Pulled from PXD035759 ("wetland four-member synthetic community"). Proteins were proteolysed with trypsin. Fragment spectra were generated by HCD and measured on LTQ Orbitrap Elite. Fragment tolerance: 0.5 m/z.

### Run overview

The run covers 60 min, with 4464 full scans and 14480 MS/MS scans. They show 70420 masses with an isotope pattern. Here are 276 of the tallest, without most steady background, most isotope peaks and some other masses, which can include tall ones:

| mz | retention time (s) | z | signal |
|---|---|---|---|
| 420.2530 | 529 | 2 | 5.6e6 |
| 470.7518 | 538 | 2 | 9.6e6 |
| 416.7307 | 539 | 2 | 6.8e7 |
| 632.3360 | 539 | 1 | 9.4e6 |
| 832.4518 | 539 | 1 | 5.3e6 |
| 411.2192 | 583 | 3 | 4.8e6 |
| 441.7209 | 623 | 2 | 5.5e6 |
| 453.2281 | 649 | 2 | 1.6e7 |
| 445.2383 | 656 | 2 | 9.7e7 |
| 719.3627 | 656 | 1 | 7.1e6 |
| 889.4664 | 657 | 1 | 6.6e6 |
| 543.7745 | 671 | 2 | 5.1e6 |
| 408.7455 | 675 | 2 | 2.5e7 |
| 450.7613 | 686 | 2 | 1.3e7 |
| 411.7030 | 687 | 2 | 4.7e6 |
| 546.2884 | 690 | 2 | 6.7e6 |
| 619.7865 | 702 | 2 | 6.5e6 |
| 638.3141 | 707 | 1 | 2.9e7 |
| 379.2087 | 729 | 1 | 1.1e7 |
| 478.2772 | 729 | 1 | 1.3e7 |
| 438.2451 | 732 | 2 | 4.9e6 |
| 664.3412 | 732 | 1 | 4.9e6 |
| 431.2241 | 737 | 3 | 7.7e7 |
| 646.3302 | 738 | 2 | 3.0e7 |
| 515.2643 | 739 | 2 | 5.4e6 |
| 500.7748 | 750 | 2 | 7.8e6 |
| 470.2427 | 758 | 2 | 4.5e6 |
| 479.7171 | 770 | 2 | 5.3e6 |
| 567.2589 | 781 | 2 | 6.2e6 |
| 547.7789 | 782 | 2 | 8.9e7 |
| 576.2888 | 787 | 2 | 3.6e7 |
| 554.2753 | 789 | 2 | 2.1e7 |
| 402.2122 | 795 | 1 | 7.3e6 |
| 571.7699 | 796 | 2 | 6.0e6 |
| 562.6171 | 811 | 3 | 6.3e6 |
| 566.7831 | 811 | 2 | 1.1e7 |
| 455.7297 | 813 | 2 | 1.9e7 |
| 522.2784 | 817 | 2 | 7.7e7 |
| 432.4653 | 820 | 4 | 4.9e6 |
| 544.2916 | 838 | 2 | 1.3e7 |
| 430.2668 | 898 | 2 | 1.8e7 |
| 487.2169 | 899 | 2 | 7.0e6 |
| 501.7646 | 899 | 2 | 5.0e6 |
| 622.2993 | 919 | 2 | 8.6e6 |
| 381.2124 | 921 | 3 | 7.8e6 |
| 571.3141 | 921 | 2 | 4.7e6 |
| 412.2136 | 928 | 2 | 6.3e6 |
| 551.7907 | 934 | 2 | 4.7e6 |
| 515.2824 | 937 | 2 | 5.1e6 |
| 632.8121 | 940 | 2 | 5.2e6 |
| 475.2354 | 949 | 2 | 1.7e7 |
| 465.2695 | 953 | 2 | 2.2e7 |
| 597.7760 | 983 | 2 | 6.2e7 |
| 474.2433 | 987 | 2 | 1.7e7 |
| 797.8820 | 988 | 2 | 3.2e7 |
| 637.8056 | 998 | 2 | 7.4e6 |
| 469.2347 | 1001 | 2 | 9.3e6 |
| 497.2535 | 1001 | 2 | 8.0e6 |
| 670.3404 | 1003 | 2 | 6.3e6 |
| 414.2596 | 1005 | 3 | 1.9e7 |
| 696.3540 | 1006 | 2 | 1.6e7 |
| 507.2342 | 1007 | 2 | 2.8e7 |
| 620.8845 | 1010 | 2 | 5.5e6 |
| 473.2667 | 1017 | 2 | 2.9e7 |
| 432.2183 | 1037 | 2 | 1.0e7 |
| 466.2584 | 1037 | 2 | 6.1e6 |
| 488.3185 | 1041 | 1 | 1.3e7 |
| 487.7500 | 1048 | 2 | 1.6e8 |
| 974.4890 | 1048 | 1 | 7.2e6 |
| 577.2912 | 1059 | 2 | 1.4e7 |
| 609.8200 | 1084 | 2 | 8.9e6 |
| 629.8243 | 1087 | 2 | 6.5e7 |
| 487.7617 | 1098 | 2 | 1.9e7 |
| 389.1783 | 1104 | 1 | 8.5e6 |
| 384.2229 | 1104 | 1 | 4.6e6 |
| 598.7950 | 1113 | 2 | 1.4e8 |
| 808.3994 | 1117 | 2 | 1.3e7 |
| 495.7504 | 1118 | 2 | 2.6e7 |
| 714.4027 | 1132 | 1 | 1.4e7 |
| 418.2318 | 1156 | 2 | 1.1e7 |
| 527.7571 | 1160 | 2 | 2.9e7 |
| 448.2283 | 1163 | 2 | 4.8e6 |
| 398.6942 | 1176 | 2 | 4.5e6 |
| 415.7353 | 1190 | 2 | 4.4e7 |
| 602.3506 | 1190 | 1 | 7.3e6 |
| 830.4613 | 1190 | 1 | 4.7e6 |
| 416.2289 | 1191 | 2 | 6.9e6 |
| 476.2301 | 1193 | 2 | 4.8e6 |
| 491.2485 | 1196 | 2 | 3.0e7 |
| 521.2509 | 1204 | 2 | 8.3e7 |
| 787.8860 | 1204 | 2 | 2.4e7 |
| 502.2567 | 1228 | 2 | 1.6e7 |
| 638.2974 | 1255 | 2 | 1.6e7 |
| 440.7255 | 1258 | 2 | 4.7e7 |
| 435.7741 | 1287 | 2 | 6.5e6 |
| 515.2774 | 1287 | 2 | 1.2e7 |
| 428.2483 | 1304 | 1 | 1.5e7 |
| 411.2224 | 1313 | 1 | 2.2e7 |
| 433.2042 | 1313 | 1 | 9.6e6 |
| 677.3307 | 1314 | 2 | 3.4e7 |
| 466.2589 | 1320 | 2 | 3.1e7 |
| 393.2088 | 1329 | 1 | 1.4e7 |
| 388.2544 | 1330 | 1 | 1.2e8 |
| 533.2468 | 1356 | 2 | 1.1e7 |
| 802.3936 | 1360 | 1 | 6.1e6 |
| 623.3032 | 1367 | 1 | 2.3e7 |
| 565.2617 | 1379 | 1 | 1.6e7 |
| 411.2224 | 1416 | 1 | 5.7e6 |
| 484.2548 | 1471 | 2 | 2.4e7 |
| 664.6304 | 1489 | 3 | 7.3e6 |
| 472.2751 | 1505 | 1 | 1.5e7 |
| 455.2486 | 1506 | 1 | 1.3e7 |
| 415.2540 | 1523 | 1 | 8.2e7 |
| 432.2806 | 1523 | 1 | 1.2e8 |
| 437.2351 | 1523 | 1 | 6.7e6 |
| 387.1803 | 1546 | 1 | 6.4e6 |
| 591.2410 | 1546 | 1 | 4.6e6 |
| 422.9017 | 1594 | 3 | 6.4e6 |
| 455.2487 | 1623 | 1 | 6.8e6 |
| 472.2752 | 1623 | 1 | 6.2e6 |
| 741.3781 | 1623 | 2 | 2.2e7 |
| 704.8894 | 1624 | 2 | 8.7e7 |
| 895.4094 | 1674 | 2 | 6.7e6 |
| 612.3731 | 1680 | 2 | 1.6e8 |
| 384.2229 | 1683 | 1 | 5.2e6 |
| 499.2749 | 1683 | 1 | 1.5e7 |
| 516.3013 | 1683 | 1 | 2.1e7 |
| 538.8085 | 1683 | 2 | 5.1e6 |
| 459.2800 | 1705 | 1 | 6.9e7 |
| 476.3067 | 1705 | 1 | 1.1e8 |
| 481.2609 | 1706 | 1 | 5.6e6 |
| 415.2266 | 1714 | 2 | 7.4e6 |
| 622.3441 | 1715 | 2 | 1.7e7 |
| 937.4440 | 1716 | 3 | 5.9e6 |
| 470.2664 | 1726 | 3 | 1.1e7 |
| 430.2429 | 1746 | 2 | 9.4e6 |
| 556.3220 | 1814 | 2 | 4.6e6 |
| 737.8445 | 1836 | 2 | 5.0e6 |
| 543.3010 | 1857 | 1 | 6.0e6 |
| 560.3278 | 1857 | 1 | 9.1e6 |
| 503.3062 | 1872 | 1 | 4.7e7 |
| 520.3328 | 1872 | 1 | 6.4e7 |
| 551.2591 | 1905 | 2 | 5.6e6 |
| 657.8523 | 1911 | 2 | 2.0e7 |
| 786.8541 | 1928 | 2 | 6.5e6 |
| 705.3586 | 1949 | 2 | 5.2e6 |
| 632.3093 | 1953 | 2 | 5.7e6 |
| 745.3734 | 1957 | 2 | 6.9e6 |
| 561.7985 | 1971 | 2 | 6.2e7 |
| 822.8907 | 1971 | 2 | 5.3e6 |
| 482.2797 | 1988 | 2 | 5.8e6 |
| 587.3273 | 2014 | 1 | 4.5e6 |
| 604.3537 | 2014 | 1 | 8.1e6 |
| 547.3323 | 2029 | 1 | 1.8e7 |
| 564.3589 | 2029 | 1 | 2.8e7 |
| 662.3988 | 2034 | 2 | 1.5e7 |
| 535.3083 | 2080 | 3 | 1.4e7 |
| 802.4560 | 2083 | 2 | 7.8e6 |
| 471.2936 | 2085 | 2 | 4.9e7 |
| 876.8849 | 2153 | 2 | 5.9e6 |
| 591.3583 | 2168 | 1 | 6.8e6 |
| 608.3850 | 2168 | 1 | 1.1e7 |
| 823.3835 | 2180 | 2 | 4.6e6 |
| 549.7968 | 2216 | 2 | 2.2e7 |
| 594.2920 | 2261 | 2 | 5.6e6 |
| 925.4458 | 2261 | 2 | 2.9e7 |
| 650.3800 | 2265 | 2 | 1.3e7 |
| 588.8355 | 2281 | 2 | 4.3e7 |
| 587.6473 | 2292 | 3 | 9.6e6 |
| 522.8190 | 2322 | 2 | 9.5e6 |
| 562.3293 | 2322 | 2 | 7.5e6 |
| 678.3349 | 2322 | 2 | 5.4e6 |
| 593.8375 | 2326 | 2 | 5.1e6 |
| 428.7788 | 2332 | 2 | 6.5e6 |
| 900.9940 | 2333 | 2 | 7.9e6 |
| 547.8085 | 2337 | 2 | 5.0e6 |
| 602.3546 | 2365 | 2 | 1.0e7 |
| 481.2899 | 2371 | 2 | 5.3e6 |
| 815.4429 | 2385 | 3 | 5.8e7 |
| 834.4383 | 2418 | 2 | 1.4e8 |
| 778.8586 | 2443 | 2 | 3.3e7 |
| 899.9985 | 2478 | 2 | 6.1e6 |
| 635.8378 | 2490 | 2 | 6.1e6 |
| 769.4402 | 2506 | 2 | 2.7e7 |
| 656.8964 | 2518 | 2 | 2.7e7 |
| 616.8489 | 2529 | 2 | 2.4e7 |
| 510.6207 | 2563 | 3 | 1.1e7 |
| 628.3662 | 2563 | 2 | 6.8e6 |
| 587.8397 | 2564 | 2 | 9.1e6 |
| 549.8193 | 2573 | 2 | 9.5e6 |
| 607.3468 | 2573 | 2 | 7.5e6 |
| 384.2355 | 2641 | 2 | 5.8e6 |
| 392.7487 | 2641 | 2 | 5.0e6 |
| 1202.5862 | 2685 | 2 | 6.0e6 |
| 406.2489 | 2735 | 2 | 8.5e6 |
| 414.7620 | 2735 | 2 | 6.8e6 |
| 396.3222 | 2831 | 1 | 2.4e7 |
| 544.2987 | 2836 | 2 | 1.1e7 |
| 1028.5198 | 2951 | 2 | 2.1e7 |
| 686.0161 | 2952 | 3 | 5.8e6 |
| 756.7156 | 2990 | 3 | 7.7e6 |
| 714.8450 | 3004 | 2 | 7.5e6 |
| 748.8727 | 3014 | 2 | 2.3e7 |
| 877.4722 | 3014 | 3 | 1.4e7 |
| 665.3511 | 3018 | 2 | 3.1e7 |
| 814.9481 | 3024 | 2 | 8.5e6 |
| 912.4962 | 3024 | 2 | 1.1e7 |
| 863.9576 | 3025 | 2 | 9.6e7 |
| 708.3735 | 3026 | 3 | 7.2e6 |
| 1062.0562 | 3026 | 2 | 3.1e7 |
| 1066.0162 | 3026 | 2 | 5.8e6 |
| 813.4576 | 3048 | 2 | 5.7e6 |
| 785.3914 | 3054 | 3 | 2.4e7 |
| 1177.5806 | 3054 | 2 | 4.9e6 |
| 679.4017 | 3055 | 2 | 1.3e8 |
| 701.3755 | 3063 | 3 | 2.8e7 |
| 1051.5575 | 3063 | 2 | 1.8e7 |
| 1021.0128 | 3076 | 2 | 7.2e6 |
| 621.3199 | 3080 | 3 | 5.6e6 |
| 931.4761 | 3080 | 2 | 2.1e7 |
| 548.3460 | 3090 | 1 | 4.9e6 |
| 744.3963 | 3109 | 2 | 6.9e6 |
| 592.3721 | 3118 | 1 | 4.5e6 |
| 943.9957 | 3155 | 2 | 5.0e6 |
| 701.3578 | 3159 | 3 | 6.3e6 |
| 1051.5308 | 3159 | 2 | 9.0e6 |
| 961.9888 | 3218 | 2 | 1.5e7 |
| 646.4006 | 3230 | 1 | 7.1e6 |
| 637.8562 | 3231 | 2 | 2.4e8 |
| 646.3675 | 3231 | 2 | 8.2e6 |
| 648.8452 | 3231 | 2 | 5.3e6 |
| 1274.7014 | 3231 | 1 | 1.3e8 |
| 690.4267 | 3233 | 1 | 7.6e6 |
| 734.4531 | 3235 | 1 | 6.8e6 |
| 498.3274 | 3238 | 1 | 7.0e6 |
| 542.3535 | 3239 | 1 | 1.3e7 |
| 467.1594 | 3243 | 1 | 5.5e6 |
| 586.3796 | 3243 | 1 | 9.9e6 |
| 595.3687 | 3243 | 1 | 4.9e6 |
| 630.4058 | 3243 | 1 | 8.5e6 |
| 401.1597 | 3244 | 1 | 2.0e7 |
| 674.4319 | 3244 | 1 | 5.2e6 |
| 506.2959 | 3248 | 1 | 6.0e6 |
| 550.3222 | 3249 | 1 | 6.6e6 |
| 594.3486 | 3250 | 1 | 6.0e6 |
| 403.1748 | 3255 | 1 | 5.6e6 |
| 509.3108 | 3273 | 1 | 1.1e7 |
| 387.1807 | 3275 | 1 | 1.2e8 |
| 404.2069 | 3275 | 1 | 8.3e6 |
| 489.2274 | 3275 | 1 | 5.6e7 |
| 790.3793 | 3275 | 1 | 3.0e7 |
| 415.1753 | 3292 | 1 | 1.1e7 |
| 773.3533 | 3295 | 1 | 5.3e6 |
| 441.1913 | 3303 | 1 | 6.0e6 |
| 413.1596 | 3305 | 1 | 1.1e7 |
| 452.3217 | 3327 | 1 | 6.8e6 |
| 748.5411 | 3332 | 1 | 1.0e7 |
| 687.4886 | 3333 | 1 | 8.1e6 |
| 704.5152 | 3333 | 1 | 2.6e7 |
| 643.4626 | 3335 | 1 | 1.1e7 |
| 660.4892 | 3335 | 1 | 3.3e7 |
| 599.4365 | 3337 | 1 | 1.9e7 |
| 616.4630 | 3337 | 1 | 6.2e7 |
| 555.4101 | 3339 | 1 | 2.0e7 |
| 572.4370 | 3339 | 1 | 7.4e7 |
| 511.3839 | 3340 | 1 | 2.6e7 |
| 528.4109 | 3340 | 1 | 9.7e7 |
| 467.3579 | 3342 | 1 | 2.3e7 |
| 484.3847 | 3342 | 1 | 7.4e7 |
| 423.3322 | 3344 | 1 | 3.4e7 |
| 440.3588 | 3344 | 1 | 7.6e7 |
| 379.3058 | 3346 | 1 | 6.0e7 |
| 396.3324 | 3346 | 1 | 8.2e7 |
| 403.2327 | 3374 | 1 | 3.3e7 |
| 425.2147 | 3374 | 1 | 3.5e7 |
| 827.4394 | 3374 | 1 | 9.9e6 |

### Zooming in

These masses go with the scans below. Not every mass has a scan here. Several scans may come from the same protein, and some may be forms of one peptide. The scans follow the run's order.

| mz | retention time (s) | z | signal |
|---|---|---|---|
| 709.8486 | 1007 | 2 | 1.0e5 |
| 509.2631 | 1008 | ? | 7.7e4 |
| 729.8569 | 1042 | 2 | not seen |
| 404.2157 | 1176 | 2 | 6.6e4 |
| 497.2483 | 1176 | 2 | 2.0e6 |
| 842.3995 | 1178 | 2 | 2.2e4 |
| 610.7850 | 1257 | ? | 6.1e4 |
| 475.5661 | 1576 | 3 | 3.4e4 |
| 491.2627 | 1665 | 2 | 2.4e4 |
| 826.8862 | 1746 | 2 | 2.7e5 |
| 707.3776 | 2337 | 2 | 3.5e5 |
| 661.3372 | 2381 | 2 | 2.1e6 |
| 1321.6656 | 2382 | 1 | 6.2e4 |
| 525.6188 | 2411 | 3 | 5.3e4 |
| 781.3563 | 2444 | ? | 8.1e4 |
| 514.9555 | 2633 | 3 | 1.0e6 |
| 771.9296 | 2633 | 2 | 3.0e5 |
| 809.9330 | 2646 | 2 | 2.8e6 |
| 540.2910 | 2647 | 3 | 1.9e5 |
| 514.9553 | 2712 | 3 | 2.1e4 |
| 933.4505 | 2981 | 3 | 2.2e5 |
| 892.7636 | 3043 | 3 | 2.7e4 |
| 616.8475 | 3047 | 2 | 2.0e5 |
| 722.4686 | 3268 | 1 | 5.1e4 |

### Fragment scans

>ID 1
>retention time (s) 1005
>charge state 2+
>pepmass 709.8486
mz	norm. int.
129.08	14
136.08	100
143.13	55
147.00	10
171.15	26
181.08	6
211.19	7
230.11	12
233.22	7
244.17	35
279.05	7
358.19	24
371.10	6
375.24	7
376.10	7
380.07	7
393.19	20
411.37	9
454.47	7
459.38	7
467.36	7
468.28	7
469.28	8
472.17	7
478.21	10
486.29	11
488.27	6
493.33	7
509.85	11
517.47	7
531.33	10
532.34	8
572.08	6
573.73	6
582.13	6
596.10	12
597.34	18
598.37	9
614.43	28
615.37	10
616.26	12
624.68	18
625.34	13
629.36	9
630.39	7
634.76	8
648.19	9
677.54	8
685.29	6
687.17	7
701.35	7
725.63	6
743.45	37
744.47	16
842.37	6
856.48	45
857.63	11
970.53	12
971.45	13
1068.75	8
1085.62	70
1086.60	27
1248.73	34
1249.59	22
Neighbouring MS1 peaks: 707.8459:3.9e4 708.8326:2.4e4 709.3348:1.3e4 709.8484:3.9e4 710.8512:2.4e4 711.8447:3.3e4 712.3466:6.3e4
Ranking: {"AVYDNLEQQNPK": "99%"}
Marked peaks:
129.08,y1-H2O
136.08,immonium Y
143.13,a2
147.00,y1
171.15,b2
244.17,y2
358.19,y3
468.28,y4-H2O
469.28,y4-NH3
486.29,y4
597.34,y5-NH3
598.37,y5-NH3 M+1
614.43,y5
615.37,y5 M+1
743.45,y6
744.47,y6 M+1
856.48,y7
857.63,y7 M+1
970.53,y8
1085.62,y9
1086.60,y9 M+1
1248.73,y10
1249.59,y10 M+1

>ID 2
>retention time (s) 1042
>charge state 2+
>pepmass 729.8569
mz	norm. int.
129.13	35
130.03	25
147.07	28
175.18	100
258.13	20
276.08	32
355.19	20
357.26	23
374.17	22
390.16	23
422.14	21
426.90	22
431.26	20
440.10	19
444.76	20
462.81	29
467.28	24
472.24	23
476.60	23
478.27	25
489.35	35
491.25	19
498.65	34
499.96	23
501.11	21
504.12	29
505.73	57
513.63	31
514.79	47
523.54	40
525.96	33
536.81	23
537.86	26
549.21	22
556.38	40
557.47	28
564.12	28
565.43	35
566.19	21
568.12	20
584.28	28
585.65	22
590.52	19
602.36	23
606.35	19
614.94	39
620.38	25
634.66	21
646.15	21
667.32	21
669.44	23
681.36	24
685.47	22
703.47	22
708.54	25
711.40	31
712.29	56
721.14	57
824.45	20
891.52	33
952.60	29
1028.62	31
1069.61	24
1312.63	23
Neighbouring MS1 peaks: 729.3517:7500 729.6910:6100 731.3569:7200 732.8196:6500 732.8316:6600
Ranking: {"DDVTHTSLTVNEK": "99%"}
Marked peaks:
129.13,y1-H2O
147.07,y1
258.13,y2-H2O
276.08,y2
390.16,y3
431.26,b4
472.24,y4-NH3
489.35,y4
514.79,y9 2+
565.43,y10 2+
568.12,b5
590.52,y5
614.94,y11 2+
669.44,b6
685.47,y6-H2O
703.47,y6
721.14,parent-H2O 2+
891.52,y8
952.60,b9-H2O
1028.62,y9
1069.61,b10
1312.63,b12

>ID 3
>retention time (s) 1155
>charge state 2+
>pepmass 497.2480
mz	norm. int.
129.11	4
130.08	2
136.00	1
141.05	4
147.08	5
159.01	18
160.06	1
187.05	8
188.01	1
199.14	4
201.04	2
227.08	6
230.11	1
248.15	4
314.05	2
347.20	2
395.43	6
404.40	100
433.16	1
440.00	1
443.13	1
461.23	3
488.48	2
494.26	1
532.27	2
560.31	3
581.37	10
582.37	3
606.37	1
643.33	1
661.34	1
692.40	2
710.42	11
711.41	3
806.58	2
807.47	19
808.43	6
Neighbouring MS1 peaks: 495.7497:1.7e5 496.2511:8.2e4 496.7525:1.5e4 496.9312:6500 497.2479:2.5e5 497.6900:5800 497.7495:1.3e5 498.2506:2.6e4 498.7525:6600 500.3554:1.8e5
Ranking: {"DAPESFVTK": "99%"}
Marked peaks:
129.11,y1-H2O
147.08,y1
159.01,a2
187.05,b2
248.15,y2
347.20,y3
404.40,y7 2+
581.37,y5
582.37,y5 M+1
710.42,y6
711.41,y6 M+1
807.47,y7
808.43,y7 M+1

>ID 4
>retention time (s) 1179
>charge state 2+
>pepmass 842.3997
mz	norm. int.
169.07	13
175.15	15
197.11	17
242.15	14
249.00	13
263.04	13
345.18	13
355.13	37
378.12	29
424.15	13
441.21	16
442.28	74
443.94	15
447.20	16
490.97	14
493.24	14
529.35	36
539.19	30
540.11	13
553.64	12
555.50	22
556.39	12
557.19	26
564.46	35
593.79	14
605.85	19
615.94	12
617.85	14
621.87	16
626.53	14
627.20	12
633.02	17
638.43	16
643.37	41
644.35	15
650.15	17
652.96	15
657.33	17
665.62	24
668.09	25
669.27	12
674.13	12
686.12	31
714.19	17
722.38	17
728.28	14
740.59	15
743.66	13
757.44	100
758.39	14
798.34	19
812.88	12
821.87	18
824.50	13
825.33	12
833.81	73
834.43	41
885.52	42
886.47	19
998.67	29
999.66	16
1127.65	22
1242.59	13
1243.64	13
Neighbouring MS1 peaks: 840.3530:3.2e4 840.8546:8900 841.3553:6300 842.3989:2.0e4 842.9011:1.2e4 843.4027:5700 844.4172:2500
Ranking: {"(-17.03)-QENSDELKNNSPGIR": "99%"}
Marked peaks:
175.15,y1
345.18,y3
355.13,b3
424.15,b4-H2O
442.28,y4
529.35,y5
539.19,b5-H2O
557.19,b5
564.46,y10 2+
621.87,y11 2+ or b11 2+
643.37,y6
644.35,y6 M+1
665.62,y12 2+
686.12,b6
722.38,y13 2+
757.44,y7
758.39,y7 M+1
833.81,parent-H2O 2+
885.52,y8
886.47,y8 M+1
998.67,y9
999.66,y9 M+1
1127.65,y10
1242.59,b11 or y11

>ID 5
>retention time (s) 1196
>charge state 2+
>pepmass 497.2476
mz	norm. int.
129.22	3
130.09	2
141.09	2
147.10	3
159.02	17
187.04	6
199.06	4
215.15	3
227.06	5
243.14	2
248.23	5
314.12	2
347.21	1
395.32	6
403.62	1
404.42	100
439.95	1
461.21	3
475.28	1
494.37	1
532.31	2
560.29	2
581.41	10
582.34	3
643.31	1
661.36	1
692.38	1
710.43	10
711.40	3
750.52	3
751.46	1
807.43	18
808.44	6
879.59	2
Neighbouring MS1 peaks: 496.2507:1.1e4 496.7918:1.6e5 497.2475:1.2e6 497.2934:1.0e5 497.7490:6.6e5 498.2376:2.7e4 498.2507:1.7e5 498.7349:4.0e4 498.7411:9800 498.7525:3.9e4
The same precursor as scan 3. Shared peaks include scan 3's b2, y1, y2, y3, y5, y6, y7 and y7 2+.
Ranking: {"DAPESFVTK": "99%"}
Marked peaks:
129.22,y1-H2O
147.10,y1
159.02,a2
187.04,b2
248.23,y2
347.21,y3
404.42,y7 2+
581.41,y5
582.34,y5 M+1
692.38,y6-H2O
710.43,y6
711.40,y6 M+1
807.43,y7
808.44,y7 M+1

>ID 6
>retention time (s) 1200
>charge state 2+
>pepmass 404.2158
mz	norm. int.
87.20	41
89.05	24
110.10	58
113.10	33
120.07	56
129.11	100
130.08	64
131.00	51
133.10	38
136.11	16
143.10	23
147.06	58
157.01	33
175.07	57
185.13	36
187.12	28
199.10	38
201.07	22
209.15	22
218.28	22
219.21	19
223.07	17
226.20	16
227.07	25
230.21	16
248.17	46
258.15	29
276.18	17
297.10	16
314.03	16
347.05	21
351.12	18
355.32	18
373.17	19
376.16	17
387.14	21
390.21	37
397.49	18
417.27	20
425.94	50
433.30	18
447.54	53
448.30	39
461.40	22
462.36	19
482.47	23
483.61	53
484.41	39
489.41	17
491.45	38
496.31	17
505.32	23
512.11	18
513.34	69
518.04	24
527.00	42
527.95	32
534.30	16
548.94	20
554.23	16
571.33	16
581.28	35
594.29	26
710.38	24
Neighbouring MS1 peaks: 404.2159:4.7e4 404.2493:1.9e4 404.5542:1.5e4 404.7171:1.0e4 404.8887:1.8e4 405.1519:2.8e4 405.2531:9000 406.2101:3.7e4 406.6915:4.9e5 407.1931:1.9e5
Compared with scan 5, the neutral mass is about 186.06 Da lighter. The two peak together, so the shorter may have broken off the longer in the ion source. Shared peaks include scan 5's y1, y2, y3, y5 and y6.
Ranking: {"PESFVTK": "99%"}
Marked peaks:
120.07,immonium F
129.11,y1-H2O
147.06,y1
199.10,a2
209.15,b2-H2O
227.07,b2
248.17,y2
314.03,b3
347.05,y3
581.28,y5
710.38,y6

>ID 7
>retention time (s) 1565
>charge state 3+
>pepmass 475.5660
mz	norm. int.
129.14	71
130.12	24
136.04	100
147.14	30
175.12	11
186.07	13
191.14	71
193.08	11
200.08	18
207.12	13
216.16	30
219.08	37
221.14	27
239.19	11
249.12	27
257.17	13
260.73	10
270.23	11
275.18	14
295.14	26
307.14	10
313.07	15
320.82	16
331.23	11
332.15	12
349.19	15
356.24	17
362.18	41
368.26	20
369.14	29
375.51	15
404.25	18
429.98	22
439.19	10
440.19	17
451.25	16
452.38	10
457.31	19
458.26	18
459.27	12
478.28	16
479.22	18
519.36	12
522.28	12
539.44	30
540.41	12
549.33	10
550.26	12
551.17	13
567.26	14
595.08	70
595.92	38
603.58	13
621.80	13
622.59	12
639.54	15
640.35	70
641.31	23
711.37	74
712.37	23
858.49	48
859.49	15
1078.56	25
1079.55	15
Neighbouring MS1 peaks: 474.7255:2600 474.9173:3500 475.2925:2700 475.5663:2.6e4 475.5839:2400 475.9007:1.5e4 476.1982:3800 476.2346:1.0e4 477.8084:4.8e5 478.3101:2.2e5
Ranking: {"FAQGYFAYDSKK": "99%"}
Marked peaks:
129.14,y1-H2O
136.04,immonium Y
147.14,y1
191.14,a2
219.08,b2
239.19,y4 2+
257.17,y2-H2O
275.18,y2
320.82,y5 2+
356.24,y6 2+
362.18,y3
404.25,b4
429.98,y7 2+
550.26,b5-NH3
567.26,b5
639.54,y11 2+
640.35,y5
641.31,y5 M+1
711.37,y6
712.37,y6 M+1
858.49,y7
859.49,y7 M+1
1078.56,y9
1079.55,y9 M+1

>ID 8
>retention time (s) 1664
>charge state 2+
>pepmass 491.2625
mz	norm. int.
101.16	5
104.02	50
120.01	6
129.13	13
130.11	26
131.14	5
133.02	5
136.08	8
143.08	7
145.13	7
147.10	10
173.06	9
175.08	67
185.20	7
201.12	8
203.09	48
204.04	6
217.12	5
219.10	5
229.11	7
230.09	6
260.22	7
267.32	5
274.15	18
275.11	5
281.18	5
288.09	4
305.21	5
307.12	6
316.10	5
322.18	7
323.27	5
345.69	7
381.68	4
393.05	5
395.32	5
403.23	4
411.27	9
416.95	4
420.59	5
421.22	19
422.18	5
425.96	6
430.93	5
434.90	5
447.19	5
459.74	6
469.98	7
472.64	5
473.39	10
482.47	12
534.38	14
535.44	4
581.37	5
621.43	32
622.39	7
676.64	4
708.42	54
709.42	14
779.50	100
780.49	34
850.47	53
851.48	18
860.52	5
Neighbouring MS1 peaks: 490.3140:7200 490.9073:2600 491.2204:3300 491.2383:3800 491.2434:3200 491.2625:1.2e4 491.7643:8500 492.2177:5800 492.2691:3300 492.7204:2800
Ranking: {"MAASSIVFR": "99%"}
Marked peaks:
120.01,immonium F
175.08,a2 or y1
203.09,b2
274.15,b3
305.21,y2-NH3
322.18,y2
403.23,y3-H2O
421.22,y3
422.18,y3 M+1
482.47,parent-H2O 2+
534.38,y4
535.44,y4 M+1
621.43,y5
622.39,y5 M+1
708.42,y6
709.42,y6 M+1
779.50,y7
780.49,y7 M+1
850.47,y8
851.48,y8 M+1

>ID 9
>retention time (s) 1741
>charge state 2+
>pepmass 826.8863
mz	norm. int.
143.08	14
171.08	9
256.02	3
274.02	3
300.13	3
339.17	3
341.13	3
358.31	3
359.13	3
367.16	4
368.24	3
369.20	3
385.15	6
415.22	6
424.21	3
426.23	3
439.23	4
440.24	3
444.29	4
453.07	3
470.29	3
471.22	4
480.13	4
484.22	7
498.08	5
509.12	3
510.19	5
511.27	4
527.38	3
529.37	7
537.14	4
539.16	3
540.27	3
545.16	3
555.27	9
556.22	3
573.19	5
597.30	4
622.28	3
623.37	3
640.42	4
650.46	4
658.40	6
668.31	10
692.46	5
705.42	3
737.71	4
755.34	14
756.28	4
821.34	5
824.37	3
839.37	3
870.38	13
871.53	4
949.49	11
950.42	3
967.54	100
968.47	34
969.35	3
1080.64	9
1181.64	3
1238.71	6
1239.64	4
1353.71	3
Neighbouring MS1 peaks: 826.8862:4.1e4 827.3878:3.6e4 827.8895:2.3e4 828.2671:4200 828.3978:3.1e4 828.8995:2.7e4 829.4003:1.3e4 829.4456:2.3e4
Ranking: {"GIEDGTLPN(+0.98)GTSAYEK": "98%"}
Marked peaks:
143.08,a2
171.08,b2
300.13,b3
415.22,b4
439.23,y3
444.29,a5
484.22,y9 2+
510.19,y4
545.16,a6
555.27,b6-H2O
556.22,b6-H2O M+1
573.19,b6
597.30,y5
658.40,a7
668.31,b7-H2O
755.34,y7
756.28,y7 M+1
870.38,y8
871.53,y8 M+1
949.49,y9-H2O
967.54,y9
968.47,y9 M+1
1080.64,y10
1181.64,y11
1238.71,y12
1239.64,y12 M+1
1353.71,y13

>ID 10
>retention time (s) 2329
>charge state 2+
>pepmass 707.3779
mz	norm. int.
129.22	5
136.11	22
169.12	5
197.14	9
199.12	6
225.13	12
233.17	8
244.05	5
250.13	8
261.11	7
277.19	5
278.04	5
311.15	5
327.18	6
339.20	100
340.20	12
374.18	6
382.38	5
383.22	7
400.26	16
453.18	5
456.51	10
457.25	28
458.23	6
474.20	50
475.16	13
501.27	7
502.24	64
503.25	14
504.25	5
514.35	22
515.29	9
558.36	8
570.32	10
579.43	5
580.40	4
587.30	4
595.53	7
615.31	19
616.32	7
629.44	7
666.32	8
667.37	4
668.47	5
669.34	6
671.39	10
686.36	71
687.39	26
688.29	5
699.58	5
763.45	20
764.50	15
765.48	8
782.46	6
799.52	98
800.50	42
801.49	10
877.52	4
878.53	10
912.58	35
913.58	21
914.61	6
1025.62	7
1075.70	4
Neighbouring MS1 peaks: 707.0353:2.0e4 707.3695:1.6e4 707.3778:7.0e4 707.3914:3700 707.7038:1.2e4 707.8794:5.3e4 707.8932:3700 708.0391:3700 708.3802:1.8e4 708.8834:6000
Ranking: {"(-17.03)-QINYILGDNPRK": "99%"}
Marked peaks:
136.11,immonium Y
197.14,a2
225.13,b2
311.15,a3
339.20,b3
383.22,y3-NH3
400.26,y3
457.25,y8 2+
474.20,a4
502.24,b4
503.25,b4 M+1
514.35,y4
515.29,y4 M+1
587.30,a5
595.53,y10 2+
615.31,b5
616.32,b5 M+1
629.44,y5
668.47,y6-H2O
669.34,y6-NH3
686.36,y6
687.39,y6 M+1
782.46,y7-NH3
799.52,y7
800.50,y7 M+1
912.58,y8
913.58,y8 M+1
1075.70,y9

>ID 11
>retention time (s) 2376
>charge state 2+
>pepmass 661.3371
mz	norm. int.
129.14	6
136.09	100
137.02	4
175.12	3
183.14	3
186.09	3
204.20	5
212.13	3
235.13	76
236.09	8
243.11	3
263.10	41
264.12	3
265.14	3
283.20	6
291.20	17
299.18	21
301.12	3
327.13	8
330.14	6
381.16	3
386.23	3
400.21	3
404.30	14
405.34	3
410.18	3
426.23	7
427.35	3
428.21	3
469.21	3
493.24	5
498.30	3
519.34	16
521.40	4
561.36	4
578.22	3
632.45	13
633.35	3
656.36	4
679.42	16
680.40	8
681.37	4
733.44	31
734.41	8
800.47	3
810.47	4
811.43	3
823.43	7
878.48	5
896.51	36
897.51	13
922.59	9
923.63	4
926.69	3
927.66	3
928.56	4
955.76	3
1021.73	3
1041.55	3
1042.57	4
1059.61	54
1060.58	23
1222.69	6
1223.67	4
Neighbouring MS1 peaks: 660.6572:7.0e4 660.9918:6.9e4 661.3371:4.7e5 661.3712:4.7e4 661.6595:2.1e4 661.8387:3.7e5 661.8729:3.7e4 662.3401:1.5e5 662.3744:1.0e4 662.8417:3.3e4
Ranking: {"VYYYTLDLSGK": "99%"}
Marked peaks:
129.14,y1-H2O
136.09,immonium Y
186.09,y2-H2O
204.20,y2
235.13,a2
263.10,b2
291.20,y3
386.23,y4-H2O
404.30,y4
405.34,y4 M+1
426.23,b3
427.35,b3 M+1
519.34,y5
561.36,a4
632.45,y6
633.35,y6 M+1
733.44,y7
734.41,y7 M+1
878.48,y8-H2O
896.51,y8
897.51,y8 M+1
1041.55,y9-H2O
1042.57,y9-NH3
1059.61,y9
1060.58,y9 M+1
1222.69,y10
1223.67,y10 M+1

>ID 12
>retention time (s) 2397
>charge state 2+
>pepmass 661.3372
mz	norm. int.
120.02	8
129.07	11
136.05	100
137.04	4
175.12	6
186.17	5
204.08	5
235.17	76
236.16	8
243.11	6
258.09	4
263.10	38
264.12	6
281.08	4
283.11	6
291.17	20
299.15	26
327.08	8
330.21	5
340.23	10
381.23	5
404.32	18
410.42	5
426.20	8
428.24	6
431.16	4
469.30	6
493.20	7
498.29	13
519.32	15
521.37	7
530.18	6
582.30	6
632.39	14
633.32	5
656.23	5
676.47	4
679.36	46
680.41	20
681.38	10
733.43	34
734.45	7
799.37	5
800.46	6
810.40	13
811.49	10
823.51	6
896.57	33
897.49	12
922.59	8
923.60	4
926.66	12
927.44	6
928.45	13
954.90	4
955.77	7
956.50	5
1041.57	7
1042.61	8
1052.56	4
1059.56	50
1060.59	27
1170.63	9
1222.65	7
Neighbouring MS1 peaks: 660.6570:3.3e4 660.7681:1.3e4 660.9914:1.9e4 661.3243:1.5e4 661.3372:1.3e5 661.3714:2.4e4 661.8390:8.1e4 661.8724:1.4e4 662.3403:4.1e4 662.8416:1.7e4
Same precursor as scan 11 and at about the same time. The peaks in common include that scan's y3, y4, y5, y6, y7, y8, y9 and y10.
Ranking: {"VYYYTLDLSGK": "99%"}
Marked peaks:
129.07,y1-H2O
136.05,immonium Y
186.17,y2-H2O
204.08,y2
235.17,a2
263.10,b2
291.17,y3
404.32,y4
426.20,b3
519.32,y5
632.39,y6
633.32,y6 M+1
733.43,y7
734.45,y7 M+1
896.57,y8
897.49,y8 M+1
1041.57,y9-H2O
1042.61,y9-NH3
1059.56,y9
1060.59,y9 M+1
1222.65,y10

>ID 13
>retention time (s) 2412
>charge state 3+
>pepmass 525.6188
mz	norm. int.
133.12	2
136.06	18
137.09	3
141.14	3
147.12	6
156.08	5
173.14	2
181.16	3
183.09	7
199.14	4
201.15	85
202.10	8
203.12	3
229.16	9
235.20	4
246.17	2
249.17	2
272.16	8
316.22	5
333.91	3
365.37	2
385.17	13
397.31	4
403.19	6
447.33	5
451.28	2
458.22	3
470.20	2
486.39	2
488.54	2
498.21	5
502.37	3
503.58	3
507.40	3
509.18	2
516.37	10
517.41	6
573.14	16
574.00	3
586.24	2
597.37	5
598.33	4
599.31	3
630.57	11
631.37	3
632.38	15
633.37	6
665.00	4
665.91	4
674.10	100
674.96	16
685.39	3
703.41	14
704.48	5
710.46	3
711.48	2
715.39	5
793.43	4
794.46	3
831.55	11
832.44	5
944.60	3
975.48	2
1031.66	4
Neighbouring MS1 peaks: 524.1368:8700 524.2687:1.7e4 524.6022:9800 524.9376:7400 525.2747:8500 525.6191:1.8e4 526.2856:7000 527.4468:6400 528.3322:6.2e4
Ranking: not identified

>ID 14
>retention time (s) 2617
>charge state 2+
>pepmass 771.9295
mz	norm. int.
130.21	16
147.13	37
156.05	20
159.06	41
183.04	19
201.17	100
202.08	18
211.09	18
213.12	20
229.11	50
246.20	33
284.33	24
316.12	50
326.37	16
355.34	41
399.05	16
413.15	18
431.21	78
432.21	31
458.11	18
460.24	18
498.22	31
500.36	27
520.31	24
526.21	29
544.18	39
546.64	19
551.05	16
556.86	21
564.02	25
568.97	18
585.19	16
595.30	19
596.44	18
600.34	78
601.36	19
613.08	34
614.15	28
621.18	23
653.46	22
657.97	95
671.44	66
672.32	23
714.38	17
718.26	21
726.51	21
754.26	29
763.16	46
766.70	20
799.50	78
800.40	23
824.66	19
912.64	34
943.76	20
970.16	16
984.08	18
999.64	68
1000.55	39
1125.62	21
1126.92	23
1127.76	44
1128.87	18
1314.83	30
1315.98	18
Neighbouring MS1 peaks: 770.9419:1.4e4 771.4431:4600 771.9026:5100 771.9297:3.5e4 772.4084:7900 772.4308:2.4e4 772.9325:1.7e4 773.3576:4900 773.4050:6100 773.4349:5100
Ranking: {"DISDISIKAPAWVK": "99%"}
Marked peaks:
147.13,y1
159.06,immonium W
201.17,a2
211.09,b2-H2O
229.11,b2
246.20,y2
316.12,b3
413.15,b4-H2O
431.21,b4
500.36,y9 2+
526.21,b5-H2O
544.18,b5
600.34,y5
601.36,y5 M+1
653.46,y6-H2O
657.97,y12 2+
671.44,y6
672.32,y6 M+1
714.38,y13 2+
763.16,parent-H2O 2+
799.50,y7
800.40,y7 M+1
912.64,y8
999.64,y9
1000.55,y9 M+1
1314.83,y12
1315.98,y12 M+1

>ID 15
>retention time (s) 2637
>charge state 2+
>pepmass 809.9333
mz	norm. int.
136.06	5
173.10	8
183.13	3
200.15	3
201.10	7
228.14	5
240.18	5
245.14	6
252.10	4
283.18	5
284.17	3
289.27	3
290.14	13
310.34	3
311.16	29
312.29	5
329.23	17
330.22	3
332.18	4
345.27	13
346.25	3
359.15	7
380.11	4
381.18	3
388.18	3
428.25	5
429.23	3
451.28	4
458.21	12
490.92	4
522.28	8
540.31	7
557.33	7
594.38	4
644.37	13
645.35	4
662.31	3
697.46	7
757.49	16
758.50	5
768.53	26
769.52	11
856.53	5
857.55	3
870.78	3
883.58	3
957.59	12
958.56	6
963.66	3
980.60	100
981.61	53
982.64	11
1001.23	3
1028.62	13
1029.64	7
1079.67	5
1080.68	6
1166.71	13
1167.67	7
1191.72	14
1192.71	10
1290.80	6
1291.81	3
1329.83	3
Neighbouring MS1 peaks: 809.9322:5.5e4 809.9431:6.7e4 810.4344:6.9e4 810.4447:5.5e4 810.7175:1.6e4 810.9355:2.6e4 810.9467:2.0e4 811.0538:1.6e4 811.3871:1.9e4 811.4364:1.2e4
Ranking: {"AAFYSVPDAPVIVGGR": "99%"}
Marked peaks:
136.06,immonium Y
289.27,y3
290.14,b3
388.18,y4
490.92,y10 2+
522.28,b5-H2O
540.31,b5
697.46,y7
768.53,y8
769.52,y8 M+1
883.58,y9
963.66,y10-NH3
980.60,y10
981.61,y10 M+1
1079.67,y11
1166.71,y12
1167.67,y12 M+1
1329.83,y13

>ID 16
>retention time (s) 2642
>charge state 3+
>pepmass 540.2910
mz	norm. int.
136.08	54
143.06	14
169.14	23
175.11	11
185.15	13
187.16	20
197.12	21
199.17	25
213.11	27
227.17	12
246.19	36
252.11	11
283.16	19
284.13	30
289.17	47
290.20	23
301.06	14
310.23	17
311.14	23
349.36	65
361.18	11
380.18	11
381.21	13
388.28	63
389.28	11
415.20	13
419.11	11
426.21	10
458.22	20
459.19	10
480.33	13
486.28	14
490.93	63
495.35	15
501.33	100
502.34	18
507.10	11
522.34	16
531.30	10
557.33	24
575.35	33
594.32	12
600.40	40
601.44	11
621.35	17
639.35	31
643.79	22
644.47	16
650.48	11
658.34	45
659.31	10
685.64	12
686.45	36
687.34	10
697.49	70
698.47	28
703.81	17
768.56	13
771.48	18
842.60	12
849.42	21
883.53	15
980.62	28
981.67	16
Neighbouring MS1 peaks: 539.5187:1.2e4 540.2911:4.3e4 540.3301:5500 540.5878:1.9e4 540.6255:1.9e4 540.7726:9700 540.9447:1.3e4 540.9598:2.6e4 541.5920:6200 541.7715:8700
Same neutral mass as scan 15, at another charge and at about the same time. The peaks in common include that scan's y3, y4, y7, y8, y9, y10 and y10 2+.
Ranking: {"AAFYSVPDAPVIVGGR": "99%"}
Marked peaks:
136.08,immonium Y
143.06,b2
175.11,y1
289.17,y3
349.36,y7 2+
388.28,y4
389.28,y4 M+1
426.21,b8 2+
490.93,y10 2+
501.33,y5
502.34,y5 M+1
600.40,y6
601.44,y6 M+1
621.35,b6-H2O
639.35,b6
697.49,y7
698.47,y7 M+1
768.56,y8
883.53,y9
980.62,y10
981.67,y10 M+1

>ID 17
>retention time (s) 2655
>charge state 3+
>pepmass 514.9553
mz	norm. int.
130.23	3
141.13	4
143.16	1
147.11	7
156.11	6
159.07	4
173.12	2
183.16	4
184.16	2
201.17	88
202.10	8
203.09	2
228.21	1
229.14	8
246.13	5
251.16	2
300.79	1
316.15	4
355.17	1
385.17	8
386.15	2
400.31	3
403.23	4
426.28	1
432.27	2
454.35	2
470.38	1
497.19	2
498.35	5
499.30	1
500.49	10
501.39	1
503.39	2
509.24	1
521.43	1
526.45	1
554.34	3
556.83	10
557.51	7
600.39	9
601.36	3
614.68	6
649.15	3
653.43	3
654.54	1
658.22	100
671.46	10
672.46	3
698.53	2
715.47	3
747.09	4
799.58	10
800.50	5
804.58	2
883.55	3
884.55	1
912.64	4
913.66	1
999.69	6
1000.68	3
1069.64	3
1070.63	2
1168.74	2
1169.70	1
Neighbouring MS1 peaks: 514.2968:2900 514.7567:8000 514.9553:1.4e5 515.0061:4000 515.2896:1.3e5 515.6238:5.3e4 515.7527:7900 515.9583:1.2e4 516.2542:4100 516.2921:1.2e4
The same neutral mass as scan 14, at another charge. Shared peaks include scan 14's y2, y5, y6, y7, y8, y9, y9 2+ and y12 2+.
Ranking: {"DISDISIKAPAWVK": "99%"}
Marked peaks:
147.11,y1
159.07,immonium W
201.17,a2
229.14,b2
246.13,y2
316.15,b3
400.31,y7 2+
403.23,a4
500.49,y9 2+
600.39,y5
601.36,y5 M+1
614.68,y11 2+
653.43,y6-H2O
654.54,y6-H2O M+1
658.22,y12 2+
671.46,y6
672.46,y6 M+1
799.58,y7
800.50,y7 M+1
912.64,y8
913.66,y8 M+1
999.69,y9
1000.68,y9 M+1

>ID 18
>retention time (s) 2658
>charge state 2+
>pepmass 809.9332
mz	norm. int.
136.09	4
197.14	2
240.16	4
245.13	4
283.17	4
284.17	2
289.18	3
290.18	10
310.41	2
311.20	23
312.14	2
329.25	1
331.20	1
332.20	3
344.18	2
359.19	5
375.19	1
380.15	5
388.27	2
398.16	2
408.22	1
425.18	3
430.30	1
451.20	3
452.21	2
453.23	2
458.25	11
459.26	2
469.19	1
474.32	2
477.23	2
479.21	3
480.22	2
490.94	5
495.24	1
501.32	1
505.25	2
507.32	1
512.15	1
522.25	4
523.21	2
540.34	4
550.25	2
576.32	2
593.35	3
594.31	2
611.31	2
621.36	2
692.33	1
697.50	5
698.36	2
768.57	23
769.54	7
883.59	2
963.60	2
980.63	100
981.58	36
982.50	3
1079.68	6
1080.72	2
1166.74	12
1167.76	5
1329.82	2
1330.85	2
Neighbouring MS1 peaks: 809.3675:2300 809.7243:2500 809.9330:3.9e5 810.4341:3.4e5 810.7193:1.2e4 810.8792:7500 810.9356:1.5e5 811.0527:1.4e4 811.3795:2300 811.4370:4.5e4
Same precursor as scan 15 and at about the same time. Shared peaks include scan 15's y7, y8, y9, y10, y10 2+, y11, y12 and y13.
Ranking: {"AAFYSVPDAPVIVGGR": "99%"}
Marked peaks:
136.09,immonium Y
289.18,y3
290.18,b3
388.27,y4
453.23,b4
490.94,y10 2+
522.25,b5-H2O
523.21,b5-H2O M+1
540.34,b5
621.36,b6-H2O
697.50,y7
698.36,y7 M+1
768.57,y8
769.54,y8 M+1
883.59,y9
980.63,y10
981.58,y10 M+1
1079.68,y11
1080.72,y11 M+1
1166.74,y12
1167.76,y12 M+1
1329.82,y13

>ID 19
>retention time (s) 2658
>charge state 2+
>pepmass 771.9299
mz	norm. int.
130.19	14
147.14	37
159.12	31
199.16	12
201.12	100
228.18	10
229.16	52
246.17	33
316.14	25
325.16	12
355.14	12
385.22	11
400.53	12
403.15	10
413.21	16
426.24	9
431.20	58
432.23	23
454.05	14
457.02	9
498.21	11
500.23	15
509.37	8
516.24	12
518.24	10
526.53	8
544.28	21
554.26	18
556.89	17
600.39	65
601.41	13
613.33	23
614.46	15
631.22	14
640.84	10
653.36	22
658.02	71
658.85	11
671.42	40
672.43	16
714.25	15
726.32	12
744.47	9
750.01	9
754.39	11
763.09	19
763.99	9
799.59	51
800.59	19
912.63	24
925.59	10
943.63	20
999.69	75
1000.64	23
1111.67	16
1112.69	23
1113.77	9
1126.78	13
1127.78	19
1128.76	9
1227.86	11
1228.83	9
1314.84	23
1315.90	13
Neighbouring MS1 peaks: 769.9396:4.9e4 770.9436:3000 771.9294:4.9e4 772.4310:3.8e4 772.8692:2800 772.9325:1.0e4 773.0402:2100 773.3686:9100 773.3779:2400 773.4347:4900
The same precursor as scan 14. Shared peaks include scan 14's y2, y5, y6, y7, y8, y9, y12 and y12 2+.
Ranking: {"DISDISIKAPAWVK": "99%"}
Marked peaks:
147.14,y1
159.12,immonium W
201.12,a2
228.18,y2-H2O
229.16,b2
246.17,y2
316.14,b3
400.53,y7 2+
403.15,a4
413.21,b4-H2O
431.20,b4
457.02,y8 2+
516.24,a5
544.28,b5
556.89,y10 2+
600.39,y5
601.41,y5 M+1
613.33,b6-H2O
631.22,b6
653.36,y6-H2O
658.02,y12 2+
671.42,y6
672.43,y6 M+1
726.32,b7-H2O
744.47,b7
763.09,parent-H2O 2+
799.59,y7
800.59,y7 M+1
912.63,y8
925.59,b9-H2O
943.63,b9
999.69,y9
1000.64,y9 M+1
1111.67,b11
1112.69,y10
1113.77,y10 M+1
1227.86,y11
1228.83,y11 M+1
1314.84,y12
1315.90,y12 M+1

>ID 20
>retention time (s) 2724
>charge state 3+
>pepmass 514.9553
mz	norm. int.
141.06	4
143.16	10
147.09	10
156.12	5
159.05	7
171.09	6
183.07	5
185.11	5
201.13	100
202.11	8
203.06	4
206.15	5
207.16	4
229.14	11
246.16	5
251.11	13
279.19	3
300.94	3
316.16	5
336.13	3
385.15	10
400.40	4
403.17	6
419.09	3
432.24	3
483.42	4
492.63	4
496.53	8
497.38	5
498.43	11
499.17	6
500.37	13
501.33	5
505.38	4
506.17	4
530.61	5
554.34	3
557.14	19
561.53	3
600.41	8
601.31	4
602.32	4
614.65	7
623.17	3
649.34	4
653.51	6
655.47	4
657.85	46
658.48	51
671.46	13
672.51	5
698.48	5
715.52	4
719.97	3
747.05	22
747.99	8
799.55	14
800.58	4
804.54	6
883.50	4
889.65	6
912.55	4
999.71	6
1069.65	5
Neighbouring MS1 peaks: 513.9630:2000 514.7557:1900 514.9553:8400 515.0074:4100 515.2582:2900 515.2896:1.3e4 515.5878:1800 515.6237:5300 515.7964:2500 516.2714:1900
Same precursor as scan 17. Shared peaks include scan 17's y6, y7, y7 2+, y8, y9, y9 2+, y11 2+ and y12 2+.
Ranking: {"DISDISIKAPAWVK": "99%"}
Marked peaks:
147.09,y1
159.05,immonium W
201.13,a2
229.14,b2
246.16,y2
316.16,b3
400.40,y7 2+
432.24,y3
500.37,y9 2+
557.14,y10 2+
600.41,y5
601.31,y5 M+1
614.65,y11 2+
657.85,y12 2+
671.46,y6
672.51,y6 M+1
799.55,y7
800.58,y7 M+1
912.55,y8
999.71,y9

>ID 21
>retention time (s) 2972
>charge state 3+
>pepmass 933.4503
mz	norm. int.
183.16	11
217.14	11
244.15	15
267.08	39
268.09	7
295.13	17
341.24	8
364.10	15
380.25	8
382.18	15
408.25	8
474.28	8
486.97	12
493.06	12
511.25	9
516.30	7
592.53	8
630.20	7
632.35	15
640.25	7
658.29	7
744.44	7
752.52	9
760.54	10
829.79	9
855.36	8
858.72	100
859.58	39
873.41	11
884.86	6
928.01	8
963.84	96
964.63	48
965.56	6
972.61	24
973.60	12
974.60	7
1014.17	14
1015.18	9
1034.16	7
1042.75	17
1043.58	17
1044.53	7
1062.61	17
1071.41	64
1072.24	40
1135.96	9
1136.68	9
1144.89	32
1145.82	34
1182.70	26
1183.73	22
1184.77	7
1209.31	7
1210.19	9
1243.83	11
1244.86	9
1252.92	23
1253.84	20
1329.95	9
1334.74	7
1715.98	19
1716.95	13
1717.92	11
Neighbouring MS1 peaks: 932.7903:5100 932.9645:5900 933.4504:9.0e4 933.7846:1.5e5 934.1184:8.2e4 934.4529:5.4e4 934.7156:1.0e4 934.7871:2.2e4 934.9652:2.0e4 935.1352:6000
Ranking: {"MYSEFGGTPIPDSSFPLPDKPYQPK": "99%"}
Marked peaks:
244.15,y2
267.08,a2
295.13,b2
364.10,b3-H2O
382.18,b3
486.97,y8 2+
511.25,b4
630.20,a5
632.35,y5
640.25,b5-H2O
658.29,b5
752.52,y13 2+
760.54,y6
855.36,b8-H2O
858.72,y15 2+
873.41,b8
963.84,y17 2+
972.61,y8
973.60,y8 M+1
1014.17,y18 2+
1042.75,y19 2+
1071.41,y20 2+
1144.89,y21 2+
1182.70,y10
1183.73,y10 M+1
1209.31,y22 2+
1243.83,y23-H2O 2+
1252.92,y23 2+
1715.98,y15
1716.95,y15 M+1

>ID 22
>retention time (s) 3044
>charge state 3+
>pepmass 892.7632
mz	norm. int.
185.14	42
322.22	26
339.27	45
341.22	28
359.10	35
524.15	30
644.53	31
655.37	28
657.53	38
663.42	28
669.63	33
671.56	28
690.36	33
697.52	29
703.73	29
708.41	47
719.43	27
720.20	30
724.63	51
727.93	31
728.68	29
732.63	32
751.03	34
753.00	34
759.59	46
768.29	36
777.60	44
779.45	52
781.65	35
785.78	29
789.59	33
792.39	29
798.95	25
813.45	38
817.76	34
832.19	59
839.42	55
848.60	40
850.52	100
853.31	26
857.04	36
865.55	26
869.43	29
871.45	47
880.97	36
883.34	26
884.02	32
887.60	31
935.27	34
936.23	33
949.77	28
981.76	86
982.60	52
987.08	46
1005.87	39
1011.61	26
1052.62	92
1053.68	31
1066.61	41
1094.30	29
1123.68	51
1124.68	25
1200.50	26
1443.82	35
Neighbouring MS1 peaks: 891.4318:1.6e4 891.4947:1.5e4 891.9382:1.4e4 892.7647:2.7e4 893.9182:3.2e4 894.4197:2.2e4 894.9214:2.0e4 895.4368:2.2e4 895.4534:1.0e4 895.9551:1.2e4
Compared with scan 8, this peptide measures about 1694.76 Da heavier. Recurring here: scan 8's y2, y6, y7 and y8.
Ranking: {"LDEQHPGTEVAM(+15.99)GTAAAMAASSIVFR": "90%"}
Marked peaks:
322.22,y2
341.22,b3-NH3
708.41,y6
777.60,b15 2+
779.45,y7
785.78,y16 2+
848.60,b17 2+
850.52,y8
949.77,b19 2+
981.76,y9
982.60,y9 M+1
1052.62,y10
1053.68,y10 M+1
1123.68,y11
1124.68,y11 M+1

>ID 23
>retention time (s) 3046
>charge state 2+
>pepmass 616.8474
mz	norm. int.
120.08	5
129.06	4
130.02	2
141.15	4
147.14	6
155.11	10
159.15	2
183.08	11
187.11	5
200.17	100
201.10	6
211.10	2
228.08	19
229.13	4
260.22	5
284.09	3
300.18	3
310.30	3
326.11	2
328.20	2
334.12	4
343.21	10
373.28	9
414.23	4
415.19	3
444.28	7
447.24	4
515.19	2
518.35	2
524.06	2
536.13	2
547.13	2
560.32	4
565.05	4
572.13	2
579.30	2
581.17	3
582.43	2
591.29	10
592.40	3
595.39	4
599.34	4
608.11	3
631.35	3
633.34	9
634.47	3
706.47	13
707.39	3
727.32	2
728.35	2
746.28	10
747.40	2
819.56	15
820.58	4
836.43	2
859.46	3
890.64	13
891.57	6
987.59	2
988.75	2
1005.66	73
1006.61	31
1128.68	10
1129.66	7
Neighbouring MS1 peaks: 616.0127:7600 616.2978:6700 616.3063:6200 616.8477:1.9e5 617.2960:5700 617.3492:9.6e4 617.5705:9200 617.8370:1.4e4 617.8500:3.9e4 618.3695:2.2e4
Ranking: {"NIDALDFALLK": "60%", "NIDAIDFALLK": "35%"}
The I/L forms fit the peaks equally well.
Marked peaks, taking the likeliest candidate:
120.08,immonium F
129.06,y1-H2O
147.14,y1
200.17,a2
211.10,b2-NH3
228.08,b2
260.22,y2
326.11,b3-NH3
343.21,b3
373.28,y3
414.23,b4
444.28,y4
591.29,y5
592.40,y5 M+1
706.47,y6
707.39,y6 M+1
819.56,y7
820.58,y7 M+1
890.64,y8
891.57,y8 M+1
987.59,y9-H2O
1005.66,y9
1006.61,y9 M+1

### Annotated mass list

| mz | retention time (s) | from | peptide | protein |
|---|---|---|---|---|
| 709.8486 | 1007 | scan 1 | AVYDNLEQQNPK | Pyruvate:ferredoxin oxidoreductase (B8I021) |
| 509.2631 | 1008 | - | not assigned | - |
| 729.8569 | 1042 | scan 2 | DDVTHTSLTVNEK | Pyruvate:ferredoxin oxidoreductase (B8I021) |
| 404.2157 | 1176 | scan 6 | PESFVTK | Pyruvate:ferredoxin oxidoreductase (B8I021) |
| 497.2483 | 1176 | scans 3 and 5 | DAPESFVTK | Pyruvate:ferredoxin oxidoreductase (B8I021) |
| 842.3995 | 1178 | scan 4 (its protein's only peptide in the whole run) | (-17.03)-QENSDELKNNSPGIR | mutL (rests on one peptide) |
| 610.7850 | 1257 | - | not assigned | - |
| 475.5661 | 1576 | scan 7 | FAQGYFAYDSKK | Pyruvate:ferredoxin oxidoreductase (B8I021) |
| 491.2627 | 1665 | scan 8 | MAASSIVFR | Glucanase (B8I7V6) |
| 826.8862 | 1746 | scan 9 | GIEDGTLPN(+0.98)GTSAYEK | Pyruvate:ferredoxin oxidoreductase (B8I021) |
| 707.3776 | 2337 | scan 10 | (-17.03)-QINYILGDNPRK | Glucanase (B8I7V6) |
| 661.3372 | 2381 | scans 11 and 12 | VYYYTLDLSGK | Glucanase (B8I7V6) |
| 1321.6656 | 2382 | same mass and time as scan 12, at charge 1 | VYYYTLDLSGK | Glucanase (B8I7V6) |
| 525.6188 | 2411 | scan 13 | not assigned | - |
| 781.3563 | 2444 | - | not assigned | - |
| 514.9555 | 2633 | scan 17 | DISDISIKAPAWVK | Glucanase (B8I7V6) |
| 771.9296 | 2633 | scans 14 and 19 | DISDISIKAPAWVK | Glucanase (B8I7V6) |
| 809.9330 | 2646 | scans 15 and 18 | AAFYSVPDAPVIVGGR | Pyruvate:ferredoxin oxidoreductase (B8I021) |
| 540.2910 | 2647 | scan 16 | AAFYSVPDAPVIVGGR | Pyruvate:ferredoxin oxidoreductase (B8I021) |
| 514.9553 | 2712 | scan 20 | DISDISIKAPAWVK | Glucanase (B8I7V6) |
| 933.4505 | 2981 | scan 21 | MYSEFGGTPIPDSSFPLPDKPYQPK | Glucanase (B8I7V6) |
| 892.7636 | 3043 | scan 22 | LDEQHPGTEVAM(+15.99)GTAAAMAASSIVFR | Glucanase (B8I7V6) |
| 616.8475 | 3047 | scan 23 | NIDALDFALLK (I or L uncertain) | Glucanase (B8I7V6) |
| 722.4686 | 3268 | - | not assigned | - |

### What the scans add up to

- Scans 1, 2, 3, 5, 6, 7, 9, 15, 16 and 18: 7 peptides of Pyruvate:ferredoxin oxidoreductase (Ccel_1164, B8I021). These scans cover residues 346-361, 376-387, 396-408, 447-458, 659-674 and 716-724 of its 1176 residues.
- Scans 8, 10, 11, 12, 14, 17, 19, 20, 21, 22 and 23: 7 peptides of Glucanase (Ccel_0734, B8I7V6). These scans cover residues 180-205, 403-414, 493-517, 566-579, 592-602 and 721-731 of its 737 residues.